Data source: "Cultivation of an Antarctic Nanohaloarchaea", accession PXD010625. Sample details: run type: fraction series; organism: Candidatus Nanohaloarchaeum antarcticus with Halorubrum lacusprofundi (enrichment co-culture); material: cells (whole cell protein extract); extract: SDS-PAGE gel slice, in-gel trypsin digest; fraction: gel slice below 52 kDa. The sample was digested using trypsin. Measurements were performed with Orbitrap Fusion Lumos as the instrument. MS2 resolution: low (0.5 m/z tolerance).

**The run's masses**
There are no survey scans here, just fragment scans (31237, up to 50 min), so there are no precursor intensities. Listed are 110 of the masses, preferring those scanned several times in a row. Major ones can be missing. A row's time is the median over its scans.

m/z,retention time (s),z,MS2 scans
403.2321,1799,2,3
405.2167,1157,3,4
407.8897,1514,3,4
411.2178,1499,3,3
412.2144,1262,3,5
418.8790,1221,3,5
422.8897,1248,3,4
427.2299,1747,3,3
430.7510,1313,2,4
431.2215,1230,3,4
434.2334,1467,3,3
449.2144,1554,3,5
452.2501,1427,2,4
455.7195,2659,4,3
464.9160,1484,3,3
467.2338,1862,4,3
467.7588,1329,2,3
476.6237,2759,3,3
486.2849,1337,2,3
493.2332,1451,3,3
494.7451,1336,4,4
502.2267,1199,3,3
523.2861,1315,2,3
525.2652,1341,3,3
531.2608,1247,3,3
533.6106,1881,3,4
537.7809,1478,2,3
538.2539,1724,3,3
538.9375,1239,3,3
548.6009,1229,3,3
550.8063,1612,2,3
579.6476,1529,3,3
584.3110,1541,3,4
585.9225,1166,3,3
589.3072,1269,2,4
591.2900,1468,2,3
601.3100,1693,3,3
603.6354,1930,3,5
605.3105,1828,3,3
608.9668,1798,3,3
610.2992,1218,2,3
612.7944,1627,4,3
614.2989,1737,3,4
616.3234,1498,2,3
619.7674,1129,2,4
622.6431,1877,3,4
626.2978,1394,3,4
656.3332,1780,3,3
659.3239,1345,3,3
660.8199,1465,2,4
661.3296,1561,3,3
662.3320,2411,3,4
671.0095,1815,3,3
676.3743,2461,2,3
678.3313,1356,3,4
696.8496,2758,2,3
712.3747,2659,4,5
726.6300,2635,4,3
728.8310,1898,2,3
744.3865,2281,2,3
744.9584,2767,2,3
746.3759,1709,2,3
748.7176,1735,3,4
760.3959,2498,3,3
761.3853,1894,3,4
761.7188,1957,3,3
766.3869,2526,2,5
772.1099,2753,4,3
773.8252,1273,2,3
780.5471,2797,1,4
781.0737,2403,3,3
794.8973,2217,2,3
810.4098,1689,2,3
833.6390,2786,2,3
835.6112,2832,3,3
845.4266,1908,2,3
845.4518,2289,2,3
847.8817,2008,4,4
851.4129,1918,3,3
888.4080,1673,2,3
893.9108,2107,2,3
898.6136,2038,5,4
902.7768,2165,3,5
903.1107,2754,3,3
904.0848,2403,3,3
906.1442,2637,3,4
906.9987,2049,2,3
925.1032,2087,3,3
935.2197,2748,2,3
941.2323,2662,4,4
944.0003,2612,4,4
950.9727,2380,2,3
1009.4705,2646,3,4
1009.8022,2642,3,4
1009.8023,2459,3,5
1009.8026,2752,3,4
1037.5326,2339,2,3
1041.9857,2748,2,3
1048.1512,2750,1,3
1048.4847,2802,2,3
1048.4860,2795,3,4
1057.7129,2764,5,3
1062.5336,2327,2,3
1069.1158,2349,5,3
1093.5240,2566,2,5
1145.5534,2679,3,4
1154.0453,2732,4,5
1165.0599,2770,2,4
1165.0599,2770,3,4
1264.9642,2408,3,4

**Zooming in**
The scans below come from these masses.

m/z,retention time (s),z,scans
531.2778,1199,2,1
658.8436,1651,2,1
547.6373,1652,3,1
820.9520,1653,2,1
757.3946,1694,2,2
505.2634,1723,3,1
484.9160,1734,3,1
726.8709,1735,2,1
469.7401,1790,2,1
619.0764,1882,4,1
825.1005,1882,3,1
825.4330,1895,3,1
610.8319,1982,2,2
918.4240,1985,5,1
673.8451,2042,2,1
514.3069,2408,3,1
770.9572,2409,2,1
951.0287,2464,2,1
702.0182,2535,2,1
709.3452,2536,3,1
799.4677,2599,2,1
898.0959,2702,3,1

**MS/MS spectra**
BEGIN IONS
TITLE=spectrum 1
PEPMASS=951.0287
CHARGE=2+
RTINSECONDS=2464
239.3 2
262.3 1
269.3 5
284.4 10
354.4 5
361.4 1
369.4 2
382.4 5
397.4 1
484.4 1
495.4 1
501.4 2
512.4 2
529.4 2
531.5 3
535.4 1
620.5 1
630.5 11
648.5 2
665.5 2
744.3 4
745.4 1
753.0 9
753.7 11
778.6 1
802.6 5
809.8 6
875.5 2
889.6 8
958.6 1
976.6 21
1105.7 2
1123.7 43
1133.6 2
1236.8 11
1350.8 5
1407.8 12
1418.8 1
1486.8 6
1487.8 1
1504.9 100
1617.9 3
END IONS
What it could be: unknown

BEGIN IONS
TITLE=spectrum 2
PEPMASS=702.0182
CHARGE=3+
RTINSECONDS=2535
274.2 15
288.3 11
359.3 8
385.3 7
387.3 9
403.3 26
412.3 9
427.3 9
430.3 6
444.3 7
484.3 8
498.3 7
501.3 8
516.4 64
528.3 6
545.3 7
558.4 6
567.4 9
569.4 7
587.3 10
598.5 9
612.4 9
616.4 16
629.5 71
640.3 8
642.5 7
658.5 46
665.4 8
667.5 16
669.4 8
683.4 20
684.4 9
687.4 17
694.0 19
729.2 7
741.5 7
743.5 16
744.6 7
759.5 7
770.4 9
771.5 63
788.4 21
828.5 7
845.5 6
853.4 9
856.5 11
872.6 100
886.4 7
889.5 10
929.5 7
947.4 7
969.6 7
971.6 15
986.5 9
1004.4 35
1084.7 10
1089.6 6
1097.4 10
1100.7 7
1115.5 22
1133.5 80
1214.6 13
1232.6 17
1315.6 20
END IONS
What it could be:
- TGDLGGDATTDEVTAAILDRL 99%
Labelled peaks: 288.3 y2, 403.3 y3, 516.4 y4, 629.5 y5, 771.5 y7, 872.6 y8, 971.6 y9, 1100.7 y10, 274.2 b3, 387.3 b4, 444.3 b5, 501.3 b6, 616.4 b7, 687.4 b8, 788.4 b9, 889.5 b10, 1004.4 b11, 1133.5 b12, 567.4 b12^2+, 1232.6 b13, 667.5 b14^2+, 385.3 y3-18, 498.3 y4-18, 612.4 y5-17, 683.4 y6-17, 669.4 b8-18, 770.4 b9-18, 986.5 b11-18, 1115.5 b12-18, 558.4 b12-18^2+, 1214.6 b13-18, 1315.6 b14-18, 658.5 b14-18^2+, 694.0 b15-18^2+, 359.3 a4, 684.4 y6-17 isotope

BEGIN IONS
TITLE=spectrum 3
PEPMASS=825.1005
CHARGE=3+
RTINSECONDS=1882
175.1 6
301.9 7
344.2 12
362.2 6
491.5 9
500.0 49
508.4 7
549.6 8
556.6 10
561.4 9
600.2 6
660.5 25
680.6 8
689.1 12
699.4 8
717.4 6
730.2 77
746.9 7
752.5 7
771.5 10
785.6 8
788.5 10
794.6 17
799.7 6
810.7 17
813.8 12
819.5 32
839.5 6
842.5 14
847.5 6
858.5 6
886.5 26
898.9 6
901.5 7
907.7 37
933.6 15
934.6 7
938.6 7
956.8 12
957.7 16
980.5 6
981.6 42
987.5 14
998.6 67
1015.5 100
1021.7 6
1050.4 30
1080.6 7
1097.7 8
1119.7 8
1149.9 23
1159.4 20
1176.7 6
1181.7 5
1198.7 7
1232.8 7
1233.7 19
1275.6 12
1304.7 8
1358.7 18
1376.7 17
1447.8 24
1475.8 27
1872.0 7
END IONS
What it could be:
- AFRGEVPEEPYTVPIGEAVTRR 99%
Labelled peaks: 175.1 y1, 301.9 y5^2+, 788.5 y7, 901.5 y8, 998.6 y9, 500.0 y9^2+, 1097.7 y10, 549.6 y10^2+, 1198.7 y11, 600.2 y11^2+, 730.2 y13^2+, 794.6 y14^2+, 907.7 y16^2+, 956.8 y17^2+, 1050.4 y19^2+, 752.5 y20^3+, 561.4 b5, 660.5 b6, 886.5 b8, 1015.5 b9, 508.4 b9^2+, 556.6 b10^2+, 1275.6 b11, 1376.7 b12, 689.1 b12^2+, 1475.8 b13, 1872.0 b17, 1149.9 b21^2+, 771.5 y7-17, 980.5 y9-18, 981.6 y9-17, 1080.6 y10-17, 1181.7 y11-17, 785.6 y14-18^2+, 1358.7 b12-18, 987.5 a9, 1447.8 a13, 819.5 p-18^3+

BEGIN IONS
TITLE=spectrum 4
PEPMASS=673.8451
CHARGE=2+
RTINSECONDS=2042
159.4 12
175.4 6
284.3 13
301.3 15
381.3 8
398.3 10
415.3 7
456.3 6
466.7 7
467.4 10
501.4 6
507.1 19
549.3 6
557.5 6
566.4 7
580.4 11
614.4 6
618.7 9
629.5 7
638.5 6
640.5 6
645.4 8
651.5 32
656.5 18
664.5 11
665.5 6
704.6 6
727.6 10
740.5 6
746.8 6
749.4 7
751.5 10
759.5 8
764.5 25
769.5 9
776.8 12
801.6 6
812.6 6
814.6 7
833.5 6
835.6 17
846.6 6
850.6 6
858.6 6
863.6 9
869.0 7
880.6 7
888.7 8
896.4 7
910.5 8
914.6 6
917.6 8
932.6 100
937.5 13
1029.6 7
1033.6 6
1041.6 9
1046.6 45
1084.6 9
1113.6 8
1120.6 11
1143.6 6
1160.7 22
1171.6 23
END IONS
What it could be:
- WNNPAIALYER 99%
Labelled peaks: 467.4 y3, 580.4 y4, 651.5 y5, 764.5 y6, 835.6 y7, 932.6 y8, 1046.6 y9, 1160.7 y10, 301.3 b2, 415.3 b3, 880.6 b8, 914.6 y8-18, 1029.6 y9-17, 1143.6 y10-17, 284.3 b2-17, 398.3 b3-17, 566.4 b5-17, 749.4 b7-18, 863.6 b8-17

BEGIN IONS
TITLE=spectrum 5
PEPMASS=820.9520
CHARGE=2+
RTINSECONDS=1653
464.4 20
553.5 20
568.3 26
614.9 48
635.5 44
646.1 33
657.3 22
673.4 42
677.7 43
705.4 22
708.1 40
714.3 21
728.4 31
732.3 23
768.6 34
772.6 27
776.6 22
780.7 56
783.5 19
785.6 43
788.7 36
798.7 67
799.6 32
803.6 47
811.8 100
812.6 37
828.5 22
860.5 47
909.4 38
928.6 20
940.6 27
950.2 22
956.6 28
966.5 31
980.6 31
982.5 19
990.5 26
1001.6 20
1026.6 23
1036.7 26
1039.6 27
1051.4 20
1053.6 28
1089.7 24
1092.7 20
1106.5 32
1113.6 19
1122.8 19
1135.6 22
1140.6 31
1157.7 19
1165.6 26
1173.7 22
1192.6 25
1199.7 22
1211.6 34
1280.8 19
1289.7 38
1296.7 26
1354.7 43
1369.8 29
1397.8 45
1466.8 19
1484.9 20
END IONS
What it could be:
- LIGEATEETVRVAPR 99%
Labelled peaks: 798.7 y7, 464.4 y8^2+, 1157.7 y10, 614.9 y11^2+, 708.1 y13^2+, 714.3 b7, 1199.7 b11, 1369.8 b13, 1466.8 b14, 1039.6 y9-17, 1280.8 b12-18, 811.8 p-18^2+, 799.6 y7 isotope

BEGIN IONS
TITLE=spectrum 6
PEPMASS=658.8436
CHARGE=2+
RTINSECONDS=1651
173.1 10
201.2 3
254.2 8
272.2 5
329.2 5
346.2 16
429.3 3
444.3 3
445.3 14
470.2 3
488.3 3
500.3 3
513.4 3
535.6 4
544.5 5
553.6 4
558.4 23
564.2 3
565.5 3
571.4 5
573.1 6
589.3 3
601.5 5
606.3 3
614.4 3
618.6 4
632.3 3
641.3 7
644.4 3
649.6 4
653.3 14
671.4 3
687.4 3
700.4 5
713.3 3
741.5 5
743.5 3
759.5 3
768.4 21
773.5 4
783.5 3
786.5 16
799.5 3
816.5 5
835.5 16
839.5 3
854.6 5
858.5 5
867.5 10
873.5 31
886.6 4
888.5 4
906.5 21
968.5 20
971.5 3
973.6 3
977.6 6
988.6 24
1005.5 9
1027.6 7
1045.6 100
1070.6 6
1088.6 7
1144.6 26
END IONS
What it could be:
- ATVGDSEVLVGNR 99%
Labelled peaks: 346.2 y3, 445.3 y4, 558.4 y5, 786.5 y7, 873.5 y8, 988.6 y9, 1045.6 y10, 1144.6 y11, 173.1 b2, 444.3 b5, 759.5 b8, 768.4 y7-18, 1027.6 y10-18, 254.2 b3-18, 513.4 b6-18, 741.5 b8-18, 854.6 b9-18, 632.3 a7

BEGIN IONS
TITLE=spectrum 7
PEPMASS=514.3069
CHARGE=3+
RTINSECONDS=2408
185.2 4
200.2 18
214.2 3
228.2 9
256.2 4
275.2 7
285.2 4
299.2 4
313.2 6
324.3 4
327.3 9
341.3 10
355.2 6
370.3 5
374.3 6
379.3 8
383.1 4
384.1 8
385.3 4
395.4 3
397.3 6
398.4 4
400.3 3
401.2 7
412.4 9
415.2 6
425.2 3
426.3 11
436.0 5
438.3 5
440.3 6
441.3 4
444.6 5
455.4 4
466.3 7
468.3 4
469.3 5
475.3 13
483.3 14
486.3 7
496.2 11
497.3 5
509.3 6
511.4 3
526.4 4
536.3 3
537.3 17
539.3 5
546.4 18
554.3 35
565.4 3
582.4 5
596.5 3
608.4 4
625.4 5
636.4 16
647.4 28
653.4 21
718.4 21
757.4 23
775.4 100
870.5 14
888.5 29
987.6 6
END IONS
What it could be:
- NLLAAAVIGATATVAGK 99%
Labelled peaks: 275.2 y3, 374.3 y4, 475.3 y5, 546.4 y6, 647.4 y7, 718.4 y8, 775.4 y9, 888.5 y10, 987.6 y11, 565.4 y13^2+, 228.2 b2, 341.3 b3, 483.3 b5, 554.3 b6, 653.4 b7, 327.3 b7^2+, 384.1 b8^2+, 757.4 y9-18, 379.3 y9-18^2+, 870.5 y10-18, 466.3 b5-17, 537.3 b6-17, 636.4 b7-17, 200.2 a2, 313.2 a3, 455.4 a5, 526.4 a6, 412.4 b4 or b9^2+

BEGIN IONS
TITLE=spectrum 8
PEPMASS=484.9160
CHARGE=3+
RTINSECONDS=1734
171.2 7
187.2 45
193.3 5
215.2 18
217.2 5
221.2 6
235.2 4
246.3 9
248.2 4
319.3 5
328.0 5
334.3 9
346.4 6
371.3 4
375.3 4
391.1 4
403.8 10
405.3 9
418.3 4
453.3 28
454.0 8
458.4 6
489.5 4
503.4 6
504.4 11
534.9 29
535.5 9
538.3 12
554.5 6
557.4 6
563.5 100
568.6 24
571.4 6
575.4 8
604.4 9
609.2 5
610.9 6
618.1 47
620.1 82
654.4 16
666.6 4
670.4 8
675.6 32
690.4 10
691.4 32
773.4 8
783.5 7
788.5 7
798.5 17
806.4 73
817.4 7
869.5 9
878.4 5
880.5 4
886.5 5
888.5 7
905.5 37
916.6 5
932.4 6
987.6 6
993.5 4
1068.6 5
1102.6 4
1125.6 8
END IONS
What it could be:
- DVLGYVDSTKEAR 99%
Labelled peaks: 246.3 y2, 375.3 y3, 503.4 y4, 604.4 y5, 691.4 y6, 346.4 y6^2+, 806.4 y7, 403.8 y7^2+, 905.5 y8, 453.3 y8^2+, 1068.6 y9, 534.9 y9^2+, 1125.6 y10, 563.5 y10^2+, 620.1 y11^2+, 215.2 b2, 788.5 y7-18, 888.5 y8-17, 932.4 b9-18, 187.2 a2

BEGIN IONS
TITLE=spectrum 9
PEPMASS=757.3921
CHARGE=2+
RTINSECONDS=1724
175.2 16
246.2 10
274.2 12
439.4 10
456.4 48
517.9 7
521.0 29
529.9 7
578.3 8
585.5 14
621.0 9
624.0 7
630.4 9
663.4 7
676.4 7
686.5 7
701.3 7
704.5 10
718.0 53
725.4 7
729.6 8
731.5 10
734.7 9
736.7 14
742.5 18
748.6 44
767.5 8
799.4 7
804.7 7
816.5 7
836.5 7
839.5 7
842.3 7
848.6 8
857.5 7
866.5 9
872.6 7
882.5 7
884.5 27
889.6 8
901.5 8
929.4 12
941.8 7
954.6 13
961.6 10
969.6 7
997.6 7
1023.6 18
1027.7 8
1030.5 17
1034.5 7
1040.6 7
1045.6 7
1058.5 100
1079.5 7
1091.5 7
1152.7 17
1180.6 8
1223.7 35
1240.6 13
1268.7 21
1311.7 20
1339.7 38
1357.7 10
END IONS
What it could be:
- SWAEREGLEPIAR 99%
Labelled peaks: 175.2 y1, 456.4 y4, 585.5 y5, 884.5 y8, 521.0 y9^2+, 1240.6 y11, 621.0 y11^2+, 274.2 b2, 630.4 b5, 816.5 b7, 929.4 b8, 1058.5 b9, 529.9 b9^2+, 578.3 b10^2+, 1268.7 b11, 1339.7 b12, 439.4 y4-17, 866.5 y8-18, 1023.6 y9-17, 1152.7 y10-17, 1223.7 y11-17, 799.4 b7-17, 901.5 a8, 1030.5 a9, 1311.7 a12, 246.2 y2 or a2, 748.6 p-18^2+

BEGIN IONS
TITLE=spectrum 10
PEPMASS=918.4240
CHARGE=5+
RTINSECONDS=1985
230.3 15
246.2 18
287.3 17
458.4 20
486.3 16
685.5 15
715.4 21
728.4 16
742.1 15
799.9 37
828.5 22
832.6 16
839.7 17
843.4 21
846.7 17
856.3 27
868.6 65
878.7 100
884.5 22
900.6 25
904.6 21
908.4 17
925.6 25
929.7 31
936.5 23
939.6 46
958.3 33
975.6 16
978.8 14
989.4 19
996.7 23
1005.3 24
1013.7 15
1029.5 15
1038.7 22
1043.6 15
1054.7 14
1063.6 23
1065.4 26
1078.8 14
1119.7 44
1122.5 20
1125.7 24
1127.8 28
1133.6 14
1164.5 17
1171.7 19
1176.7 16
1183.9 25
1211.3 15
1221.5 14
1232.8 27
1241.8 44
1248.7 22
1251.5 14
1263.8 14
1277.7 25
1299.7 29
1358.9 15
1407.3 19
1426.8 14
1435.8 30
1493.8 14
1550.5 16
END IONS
What it could be: no confident match

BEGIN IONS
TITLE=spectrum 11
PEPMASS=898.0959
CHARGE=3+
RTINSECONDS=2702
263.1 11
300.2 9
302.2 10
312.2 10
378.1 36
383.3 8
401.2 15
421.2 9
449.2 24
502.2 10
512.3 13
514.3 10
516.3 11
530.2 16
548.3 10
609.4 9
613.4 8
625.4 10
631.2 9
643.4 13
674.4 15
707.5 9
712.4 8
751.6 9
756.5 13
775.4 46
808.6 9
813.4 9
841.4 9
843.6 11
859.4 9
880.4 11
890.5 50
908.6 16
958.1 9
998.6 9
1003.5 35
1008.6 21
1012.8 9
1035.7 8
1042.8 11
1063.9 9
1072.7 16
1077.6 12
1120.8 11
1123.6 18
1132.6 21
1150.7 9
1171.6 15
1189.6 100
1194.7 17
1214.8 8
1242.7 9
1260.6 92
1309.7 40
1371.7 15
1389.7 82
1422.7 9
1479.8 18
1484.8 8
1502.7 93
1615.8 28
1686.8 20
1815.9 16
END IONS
What it could be:
- FDDAVETVEAILEAGEIDTGTGFHR 99%
Labelled peaks: 312.2 y2, 516.3 y4, 674.4 y6, 775.4 y7, 890.5 y8, 1003.5 y9, 1132.6 y10, 1189.6 y11, 1260.6 y12, 631.2 y12^2+, 1389.7 y13, 1502.7 y14, 1615.8 y15, 808.6 y15^2+, 1686.8 y16, 1815.9 y17, 908.6 y17^2+, 958.1 y18^2+, 1008.6 y19^2+, 263.1 b2, 378.1 b3, 449.2 b4, 548.3 b5, 1077.6 b10, 1171.6 y11-18, 1371.7 y13-18, 1484.8 y14-18, 530.2 b5-18, 859.4 b8-18, 643.4 b12-18^2+, 421.2 a4 or y12^3+

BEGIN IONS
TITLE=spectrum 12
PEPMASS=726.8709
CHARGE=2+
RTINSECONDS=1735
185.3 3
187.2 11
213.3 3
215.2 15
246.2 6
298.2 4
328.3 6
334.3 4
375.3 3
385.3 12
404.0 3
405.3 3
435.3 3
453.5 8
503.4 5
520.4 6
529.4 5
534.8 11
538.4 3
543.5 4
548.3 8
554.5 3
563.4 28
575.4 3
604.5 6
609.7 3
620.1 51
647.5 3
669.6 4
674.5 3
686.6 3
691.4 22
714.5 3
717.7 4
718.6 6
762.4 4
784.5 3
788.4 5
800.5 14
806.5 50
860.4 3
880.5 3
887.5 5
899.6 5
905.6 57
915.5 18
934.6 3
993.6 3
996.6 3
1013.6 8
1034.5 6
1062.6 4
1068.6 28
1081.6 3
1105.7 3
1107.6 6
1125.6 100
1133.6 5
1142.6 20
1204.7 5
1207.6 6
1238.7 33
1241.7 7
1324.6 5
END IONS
Same neutral mass as scan 8, in a different charge state and at about the same time. Recurring here: scan 8's y7, y8, y8^2+, y9, y9^2+, y10, y10^2+ and y11^2+.
What it could be:
- DVLGYVDSTKEAR 99%
Labelled peaks: 246.2 y2, 375.3 y3, 503.4 y4, 604.5 y5, 691.4 y6, 806.5 y7, 905.6 y8, 453.5 y8^2+, 1068.6 y9, 534.8 y9^2+, 1125.6 y10, 563.4 y10^2+, 1238.7 y11, 620.1 y11^2+, 669.6 y12^2+, 215.2 b2, 328.3 b3, 385.3 b4, 548.3 b5, 647.5 b6, 762.4 b7, 1207.6 b11, 674.5 y6-17, 788.4 y7-18, 887.5 y8-18, 1107.6 y10-18, 187.2 a2, 520.4 a5

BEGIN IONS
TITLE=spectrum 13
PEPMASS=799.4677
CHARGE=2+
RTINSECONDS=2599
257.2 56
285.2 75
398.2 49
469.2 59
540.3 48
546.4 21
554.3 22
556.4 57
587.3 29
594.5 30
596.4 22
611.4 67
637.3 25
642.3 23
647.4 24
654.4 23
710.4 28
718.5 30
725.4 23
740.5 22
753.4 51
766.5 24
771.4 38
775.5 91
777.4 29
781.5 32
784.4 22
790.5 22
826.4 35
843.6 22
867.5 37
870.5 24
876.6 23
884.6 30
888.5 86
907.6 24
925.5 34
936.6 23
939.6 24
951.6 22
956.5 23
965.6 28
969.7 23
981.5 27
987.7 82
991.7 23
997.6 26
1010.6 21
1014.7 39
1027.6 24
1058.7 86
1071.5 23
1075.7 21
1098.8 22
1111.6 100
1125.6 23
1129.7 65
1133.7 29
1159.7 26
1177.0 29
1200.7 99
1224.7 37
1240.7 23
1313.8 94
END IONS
Against scan 7, the neutral mass is about 57.02 Da heavier. Recurring here: scan 7's y6, y7, y8, y9, y10 and y11. Shifted by that mass: that scan's b2 to 285.2, b3 to 398.2, b5 to 540.3, b6 to 611.4, b7 to 710.4.
What it could be:
- [Carbamidomethyl]-NLLAAAVIGATATVAGK 75%
Labelled peaks: 546.4 y6, 647.4 y7, 718.5 y8, 775.5 y9, 888.5 y10, 987.7 y11, 1058.7 y12, 1129.7 y13, 1200.7 y14, 1313.8 y15, 285.2 b2, 398.2 b3, 469.2 b4, 540.3 b5, 611.4 b6, 710.4 b7, 951.6 b10, 1224.7 b13, 870.5 y10-18, 257.2 a2, 790.5 p-18^2+

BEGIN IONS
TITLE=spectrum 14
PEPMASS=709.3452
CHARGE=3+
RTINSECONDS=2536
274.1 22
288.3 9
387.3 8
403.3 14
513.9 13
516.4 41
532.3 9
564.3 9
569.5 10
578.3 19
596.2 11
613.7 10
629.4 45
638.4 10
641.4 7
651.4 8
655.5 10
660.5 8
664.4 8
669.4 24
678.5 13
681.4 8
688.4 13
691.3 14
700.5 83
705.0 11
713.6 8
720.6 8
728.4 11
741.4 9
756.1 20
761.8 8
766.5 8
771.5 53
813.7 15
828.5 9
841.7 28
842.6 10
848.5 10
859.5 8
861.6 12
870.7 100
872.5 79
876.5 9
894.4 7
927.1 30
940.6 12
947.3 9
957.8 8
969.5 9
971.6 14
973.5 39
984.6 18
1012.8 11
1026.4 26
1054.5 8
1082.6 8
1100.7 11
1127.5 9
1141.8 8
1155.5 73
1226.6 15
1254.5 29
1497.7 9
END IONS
Against scan 2, the neutral mass is about 21.98 Da heavier. The peaks in common include that scan's y2, y3, y4, y5, y7, y8, y9 and y10. Moved by the same mass, divided by the ion's charge: scan 2's b11 to 1026.4, b12 to 1155.5, b12^2+ to 578.3, b13 to 1254.5, b14^2+ to 678.5.
What it could be:
- TGDLGGDATTDEVTAAILDRL with a sodium ion in place of a proton (+21.982 Da) (unlocalised) 90%
Labelled peaks: 288.3 y2, 403.3 y3, 516.4 y4, 629.4 y5, 700.5 y6, 771.5 y7, 872.5 y8, 971.6 y9, 1100.7 y10, 720.6 y13^2+, 756.1 y14^2+, 813.7 y15^2+, 870.7 y17^2+, 927.1 y18^2+, 984.6 y19^2+, 274.1 b3, 387.3 b4, 1026.4 b11, 513.9 b11^2+, 1155.5 b12, 578.3 b12^2+, 1254.5 b13, 678.5 b14^2+, 1497.7 b16, 1082.6 y10-18, 861.6 y17-18^2+, 569.5 b12-18^2+, 705.0 b15-18^2+, 669.4 b14-18^2+ or b8-18

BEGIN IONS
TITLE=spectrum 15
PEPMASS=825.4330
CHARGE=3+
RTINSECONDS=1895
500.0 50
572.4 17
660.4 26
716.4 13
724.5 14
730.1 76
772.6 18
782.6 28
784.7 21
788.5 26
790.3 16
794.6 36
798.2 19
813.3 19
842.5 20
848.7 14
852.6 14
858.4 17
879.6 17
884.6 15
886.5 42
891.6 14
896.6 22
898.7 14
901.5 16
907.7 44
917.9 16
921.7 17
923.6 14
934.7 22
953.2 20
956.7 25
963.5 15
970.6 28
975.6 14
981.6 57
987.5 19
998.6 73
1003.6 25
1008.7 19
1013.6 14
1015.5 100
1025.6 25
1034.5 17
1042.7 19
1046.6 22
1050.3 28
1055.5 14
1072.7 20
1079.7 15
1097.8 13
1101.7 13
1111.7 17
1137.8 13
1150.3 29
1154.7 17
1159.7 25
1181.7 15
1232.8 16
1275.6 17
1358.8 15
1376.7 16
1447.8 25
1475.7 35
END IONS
What it could be:
- AFRGEVPEEPYTVPIGEAVTRR isolated at M+1 99%
Labelled peaks: 788.5 y7, 901.5 y8, 998.6 y9, 500.0 y9^2+, 1097.8 y10, 730.1 y13^2+, 794.6 y14^2+, 907.7 y16^2+, 1050.3 y19^2+, 660.4 b6, 886.5 b8, 1015.5 b9, 1275.6 b11, 1376.7 b12, 1475.7 b13, 1150.3 b21^2+, 981.6 y9-17, 1079.7 y10-18, 1181.7 y11-17, 987.5 a9

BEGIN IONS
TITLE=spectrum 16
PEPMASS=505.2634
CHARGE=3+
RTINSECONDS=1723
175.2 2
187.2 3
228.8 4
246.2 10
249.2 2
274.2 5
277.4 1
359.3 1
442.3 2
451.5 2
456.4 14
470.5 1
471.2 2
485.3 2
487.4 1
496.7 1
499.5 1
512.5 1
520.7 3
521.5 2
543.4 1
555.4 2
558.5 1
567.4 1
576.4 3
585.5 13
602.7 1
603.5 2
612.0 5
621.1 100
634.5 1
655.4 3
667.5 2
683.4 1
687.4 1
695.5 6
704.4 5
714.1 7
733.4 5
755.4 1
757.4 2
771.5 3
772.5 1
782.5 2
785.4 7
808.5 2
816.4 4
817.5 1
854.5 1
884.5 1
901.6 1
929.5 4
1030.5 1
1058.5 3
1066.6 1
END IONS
The same neutral mass as scan 9, at another charge and at about the same time. The peaks in common include scan 9's b2, b7, b8, b9, y4 and y11^2+.
What it could be:
- SWAEREGLEPIAR 99%
Labelled peaks: 246.2 y2, 456.4 y4, 228.8 y4^2+, 621.1 y11^2+, 714.1 y12^2+, 274.2 b2, 816.4 b7, 929.5 b8, 1058.5 b9, 576.4 y10-18^2+, 612.0 y11-18^2+, 585.5 y10^2+ or y5, 817.5 b7 isotope

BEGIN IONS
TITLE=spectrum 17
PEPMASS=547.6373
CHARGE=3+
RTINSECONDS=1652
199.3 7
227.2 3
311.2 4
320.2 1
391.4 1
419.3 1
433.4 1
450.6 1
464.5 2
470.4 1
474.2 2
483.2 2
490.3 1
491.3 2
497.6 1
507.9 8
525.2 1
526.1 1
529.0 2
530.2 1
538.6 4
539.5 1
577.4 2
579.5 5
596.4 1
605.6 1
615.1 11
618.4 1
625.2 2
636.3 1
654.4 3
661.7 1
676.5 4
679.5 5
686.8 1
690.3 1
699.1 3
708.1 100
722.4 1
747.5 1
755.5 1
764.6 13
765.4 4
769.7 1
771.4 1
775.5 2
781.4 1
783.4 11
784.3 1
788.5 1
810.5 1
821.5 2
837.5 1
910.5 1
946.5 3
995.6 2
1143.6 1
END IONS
What it could be:
- LIGEATEETVRVAPR 99%
Labelled peaks: 529.0 y9^2+, 579.5 y10^2+, 615.1 y11^2+, 708.1 y13^2+, 764.6 y14^2+, 227.2 b2, 699.1 y13-18^2+, 676.5 b13-18^2+, 199.3 a2

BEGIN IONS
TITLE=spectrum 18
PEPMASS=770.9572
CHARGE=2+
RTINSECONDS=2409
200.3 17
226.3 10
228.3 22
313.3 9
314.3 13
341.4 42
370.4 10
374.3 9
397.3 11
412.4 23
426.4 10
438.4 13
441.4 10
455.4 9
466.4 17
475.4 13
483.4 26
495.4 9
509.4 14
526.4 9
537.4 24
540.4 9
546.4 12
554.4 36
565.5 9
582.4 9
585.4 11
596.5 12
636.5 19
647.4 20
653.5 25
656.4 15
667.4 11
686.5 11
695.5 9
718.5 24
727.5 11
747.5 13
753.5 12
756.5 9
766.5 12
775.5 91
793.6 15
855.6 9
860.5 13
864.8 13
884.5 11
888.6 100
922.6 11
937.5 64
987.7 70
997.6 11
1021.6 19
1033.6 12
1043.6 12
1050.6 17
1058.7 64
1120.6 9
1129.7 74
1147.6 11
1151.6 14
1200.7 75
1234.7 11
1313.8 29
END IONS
Same neutral mass as scan 7, at another charge and at about the same time. Shared peaks include that scan's y5, y6, y7, y8, y9, y10, y11 and y13^2+.
What it could be:
- NLLAAAVIGATATVAGK 99%
Labelled peaks: 374.3 y4, 475.4 y5, 546.4 y6, 647.4 y7, 718.5 y8, 775.5 y9, 888.6 y10, 987.7 y11, 1058.7 y12, 1129.7 y13, 565.5 y13^2+, 1200.7 y14, 1313.8 y15, 228.3 b2, 341.4 b3, 412.4 b4, 483.4 b5, 554.4 b6, 653.5 b7, 766.5 b8, 466.4 b5-17, 537.4 b6-17, 636.5 b7-17, 200.3 a2, 313.3 a3, 455.4 a5, 526.4 a6

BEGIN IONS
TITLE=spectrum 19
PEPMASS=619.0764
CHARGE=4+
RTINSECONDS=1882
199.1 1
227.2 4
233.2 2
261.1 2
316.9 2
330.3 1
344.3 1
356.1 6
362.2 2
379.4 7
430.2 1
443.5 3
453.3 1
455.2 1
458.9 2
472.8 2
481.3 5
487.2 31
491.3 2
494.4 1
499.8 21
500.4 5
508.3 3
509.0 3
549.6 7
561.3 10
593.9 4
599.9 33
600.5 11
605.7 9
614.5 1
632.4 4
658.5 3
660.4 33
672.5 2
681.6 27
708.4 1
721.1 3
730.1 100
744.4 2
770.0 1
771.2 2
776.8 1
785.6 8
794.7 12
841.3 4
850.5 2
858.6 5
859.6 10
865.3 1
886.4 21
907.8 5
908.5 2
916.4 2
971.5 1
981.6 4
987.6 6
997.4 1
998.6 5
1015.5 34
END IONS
The same neutral mass as scan 3, in a different charge state and at about the same time. Recurring here: scan 3's b9, b9^2+, y9, y9^2+, y11^2+, y13^2+, y14^2+ and y16^2+.
What it could be:
- AFRGEVPEEPYTVPIGEAVTRR 90%
Labelled peaks: 998.6 y9, 499.8 y9^2+, 599.9 y11^2+, 681.6 y12^2+, 730.1 y13^2+, 487.2 y13^3+, 794.7 y14^2+, 907.8 y16^2+, 605.7 y16^3+, 561.3 b5, 660.4 b6, 379.4 b7^2+, 886.4 b8, 1015.5 b9, 508.3 b9^2+, 981.6 y9-17, 672.5 y12-18^2+, 721.1 y13-18^2+, 785.6 y14-18^2+, 987.6 a9

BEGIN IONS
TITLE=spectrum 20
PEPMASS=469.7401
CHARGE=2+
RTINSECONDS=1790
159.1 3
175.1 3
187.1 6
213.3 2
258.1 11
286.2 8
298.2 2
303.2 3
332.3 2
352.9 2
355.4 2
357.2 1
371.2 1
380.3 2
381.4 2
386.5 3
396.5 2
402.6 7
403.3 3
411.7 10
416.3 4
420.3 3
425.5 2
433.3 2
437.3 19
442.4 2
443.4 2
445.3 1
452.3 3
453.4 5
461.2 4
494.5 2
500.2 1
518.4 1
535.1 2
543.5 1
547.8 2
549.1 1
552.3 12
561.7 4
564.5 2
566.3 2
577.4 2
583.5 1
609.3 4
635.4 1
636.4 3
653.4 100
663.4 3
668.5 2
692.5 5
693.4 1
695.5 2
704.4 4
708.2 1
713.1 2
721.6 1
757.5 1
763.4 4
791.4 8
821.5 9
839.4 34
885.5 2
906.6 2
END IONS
What it could be:
- VWTDYVR 90%
Labelled peaks: 175.1 y1, 437.3 y3, 552.3 y4, 653.4 y5, 839.4 y6, 286.2 b2, 636.4 y5-17, 821.5 y6-18, 258.1 a2, 159.1 immonium W

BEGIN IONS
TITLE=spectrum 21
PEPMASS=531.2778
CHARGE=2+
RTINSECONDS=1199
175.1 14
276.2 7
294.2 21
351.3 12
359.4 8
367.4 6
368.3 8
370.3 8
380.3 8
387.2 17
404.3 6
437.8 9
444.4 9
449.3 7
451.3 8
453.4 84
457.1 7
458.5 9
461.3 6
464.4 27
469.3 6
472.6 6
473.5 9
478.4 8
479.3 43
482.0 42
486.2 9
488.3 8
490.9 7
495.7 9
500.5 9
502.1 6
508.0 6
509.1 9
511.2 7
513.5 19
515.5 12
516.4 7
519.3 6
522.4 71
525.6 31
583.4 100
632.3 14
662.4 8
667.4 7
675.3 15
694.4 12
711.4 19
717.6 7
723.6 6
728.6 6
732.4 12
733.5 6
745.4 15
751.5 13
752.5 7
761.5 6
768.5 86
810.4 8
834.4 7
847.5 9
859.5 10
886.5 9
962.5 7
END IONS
What it could be:
- VGHGQPVPDR 99%
Labelled peaks: 175.1 y1, 387.2 y3, 486.2 y4, 583.4 y5, 711.4 y6, 768.5 y7, 453.4 y8^2+, 962.5 y9, 482.0 y9^2+, 294.2 b3, 351.3 b4, 479.3 b5, 675.3 b7, 469.3 y4-17, 694.4 y6-17, 276.2 b3-18, 461.3 b5-18, 451.3 a5, 859.5 a9, 444.4 b9^2+ or y8-18^2+, 522.4 p-18^2+

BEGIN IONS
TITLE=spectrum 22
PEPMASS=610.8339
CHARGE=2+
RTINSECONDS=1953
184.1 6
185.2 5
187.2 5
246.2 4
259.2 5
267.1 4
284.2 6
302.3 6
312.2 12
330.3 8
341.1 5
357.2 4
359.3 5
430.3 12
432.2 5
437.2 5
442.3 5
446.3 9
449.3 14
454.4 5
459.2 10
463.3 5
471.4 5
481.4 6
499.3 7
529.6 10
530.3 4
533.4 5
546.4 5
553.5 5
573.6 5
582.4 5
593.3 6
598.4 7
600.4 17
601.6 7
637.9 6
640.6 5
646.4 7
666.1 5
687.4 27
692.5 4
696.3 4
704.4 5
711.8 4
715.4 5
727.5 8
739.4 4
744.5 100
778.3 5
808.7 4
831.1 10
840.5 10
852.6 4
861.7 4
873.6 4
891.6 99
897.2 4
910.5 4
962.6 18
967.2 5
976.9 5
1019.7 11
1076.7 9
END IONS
What it could be:
- GSGGAFGSAVALVK 99%
Labelled peaks: 246.2 y2, 359.3 y3, 430.3 y4, 529.6 y5, 600.4 y6, 687.4 y7, 744.5 y8, 891.6 y9, 446.3 y9^2+, 962.6 y10, 1019.7 y11, 1076.7 y12, 259.2 b4, 330.3 b5, 692.5 b9, 727.5 y8-17, 873.6 y9-18, 184.1 b3-18, 312.2 b5-18, 459.2 b6-18, 302.3 a5, 449.3 a6, 593.3 a8, 601.6 y6 isotope

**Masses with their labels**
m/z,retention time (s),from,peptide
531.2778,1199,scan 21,VGHGQPVPDR
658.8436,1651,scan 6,ATVGDSEVLVGNR
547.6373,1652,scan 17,LIGEATEETVRVAPR
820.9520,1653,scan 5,LIGEATEETVRVAPR
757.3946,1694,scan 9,SWAEREGLEPIAR
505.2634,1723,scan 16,SWAEREGLEPIAR
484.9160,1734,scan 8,DVLGYVDSTKEAR
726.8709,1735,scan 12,DVLGYVDSTKEAR
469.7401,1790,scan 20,VWTDYVR
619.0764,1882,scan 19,AFRGEVPEEPYTVPIGEAVTRR
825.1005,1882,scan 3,AFRGEVPEEPYTVPIGEAVTRR
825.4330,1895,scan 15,AFRGEVPEEPYTVPIGEAVTRR isolated at M+1
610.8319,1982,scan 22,GSGGAFGSAVALVK
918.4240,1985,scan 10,unlabelled
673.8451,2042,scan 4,WNNPAIALYER
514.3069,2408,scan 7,NLLAAAVIGATATVAGK
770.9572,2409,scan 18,NLLAAAVIGATATVAGK
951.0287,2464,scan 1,unlabelled
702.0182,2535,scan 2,TGDLGGDATTDEVTAAILDRL
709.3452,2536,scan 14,"TGDLGGDATTDEVTAAILDRL, carrying a sodium ion in place of a proton (+21.982 Da) at an undetermined site"
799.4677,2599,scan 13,[Carbamidomethyl]-NLLAAAVIGATATVAGK (uncertain)
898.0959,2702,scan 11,FDDAVETVEAILEAGEIDTGTGFHR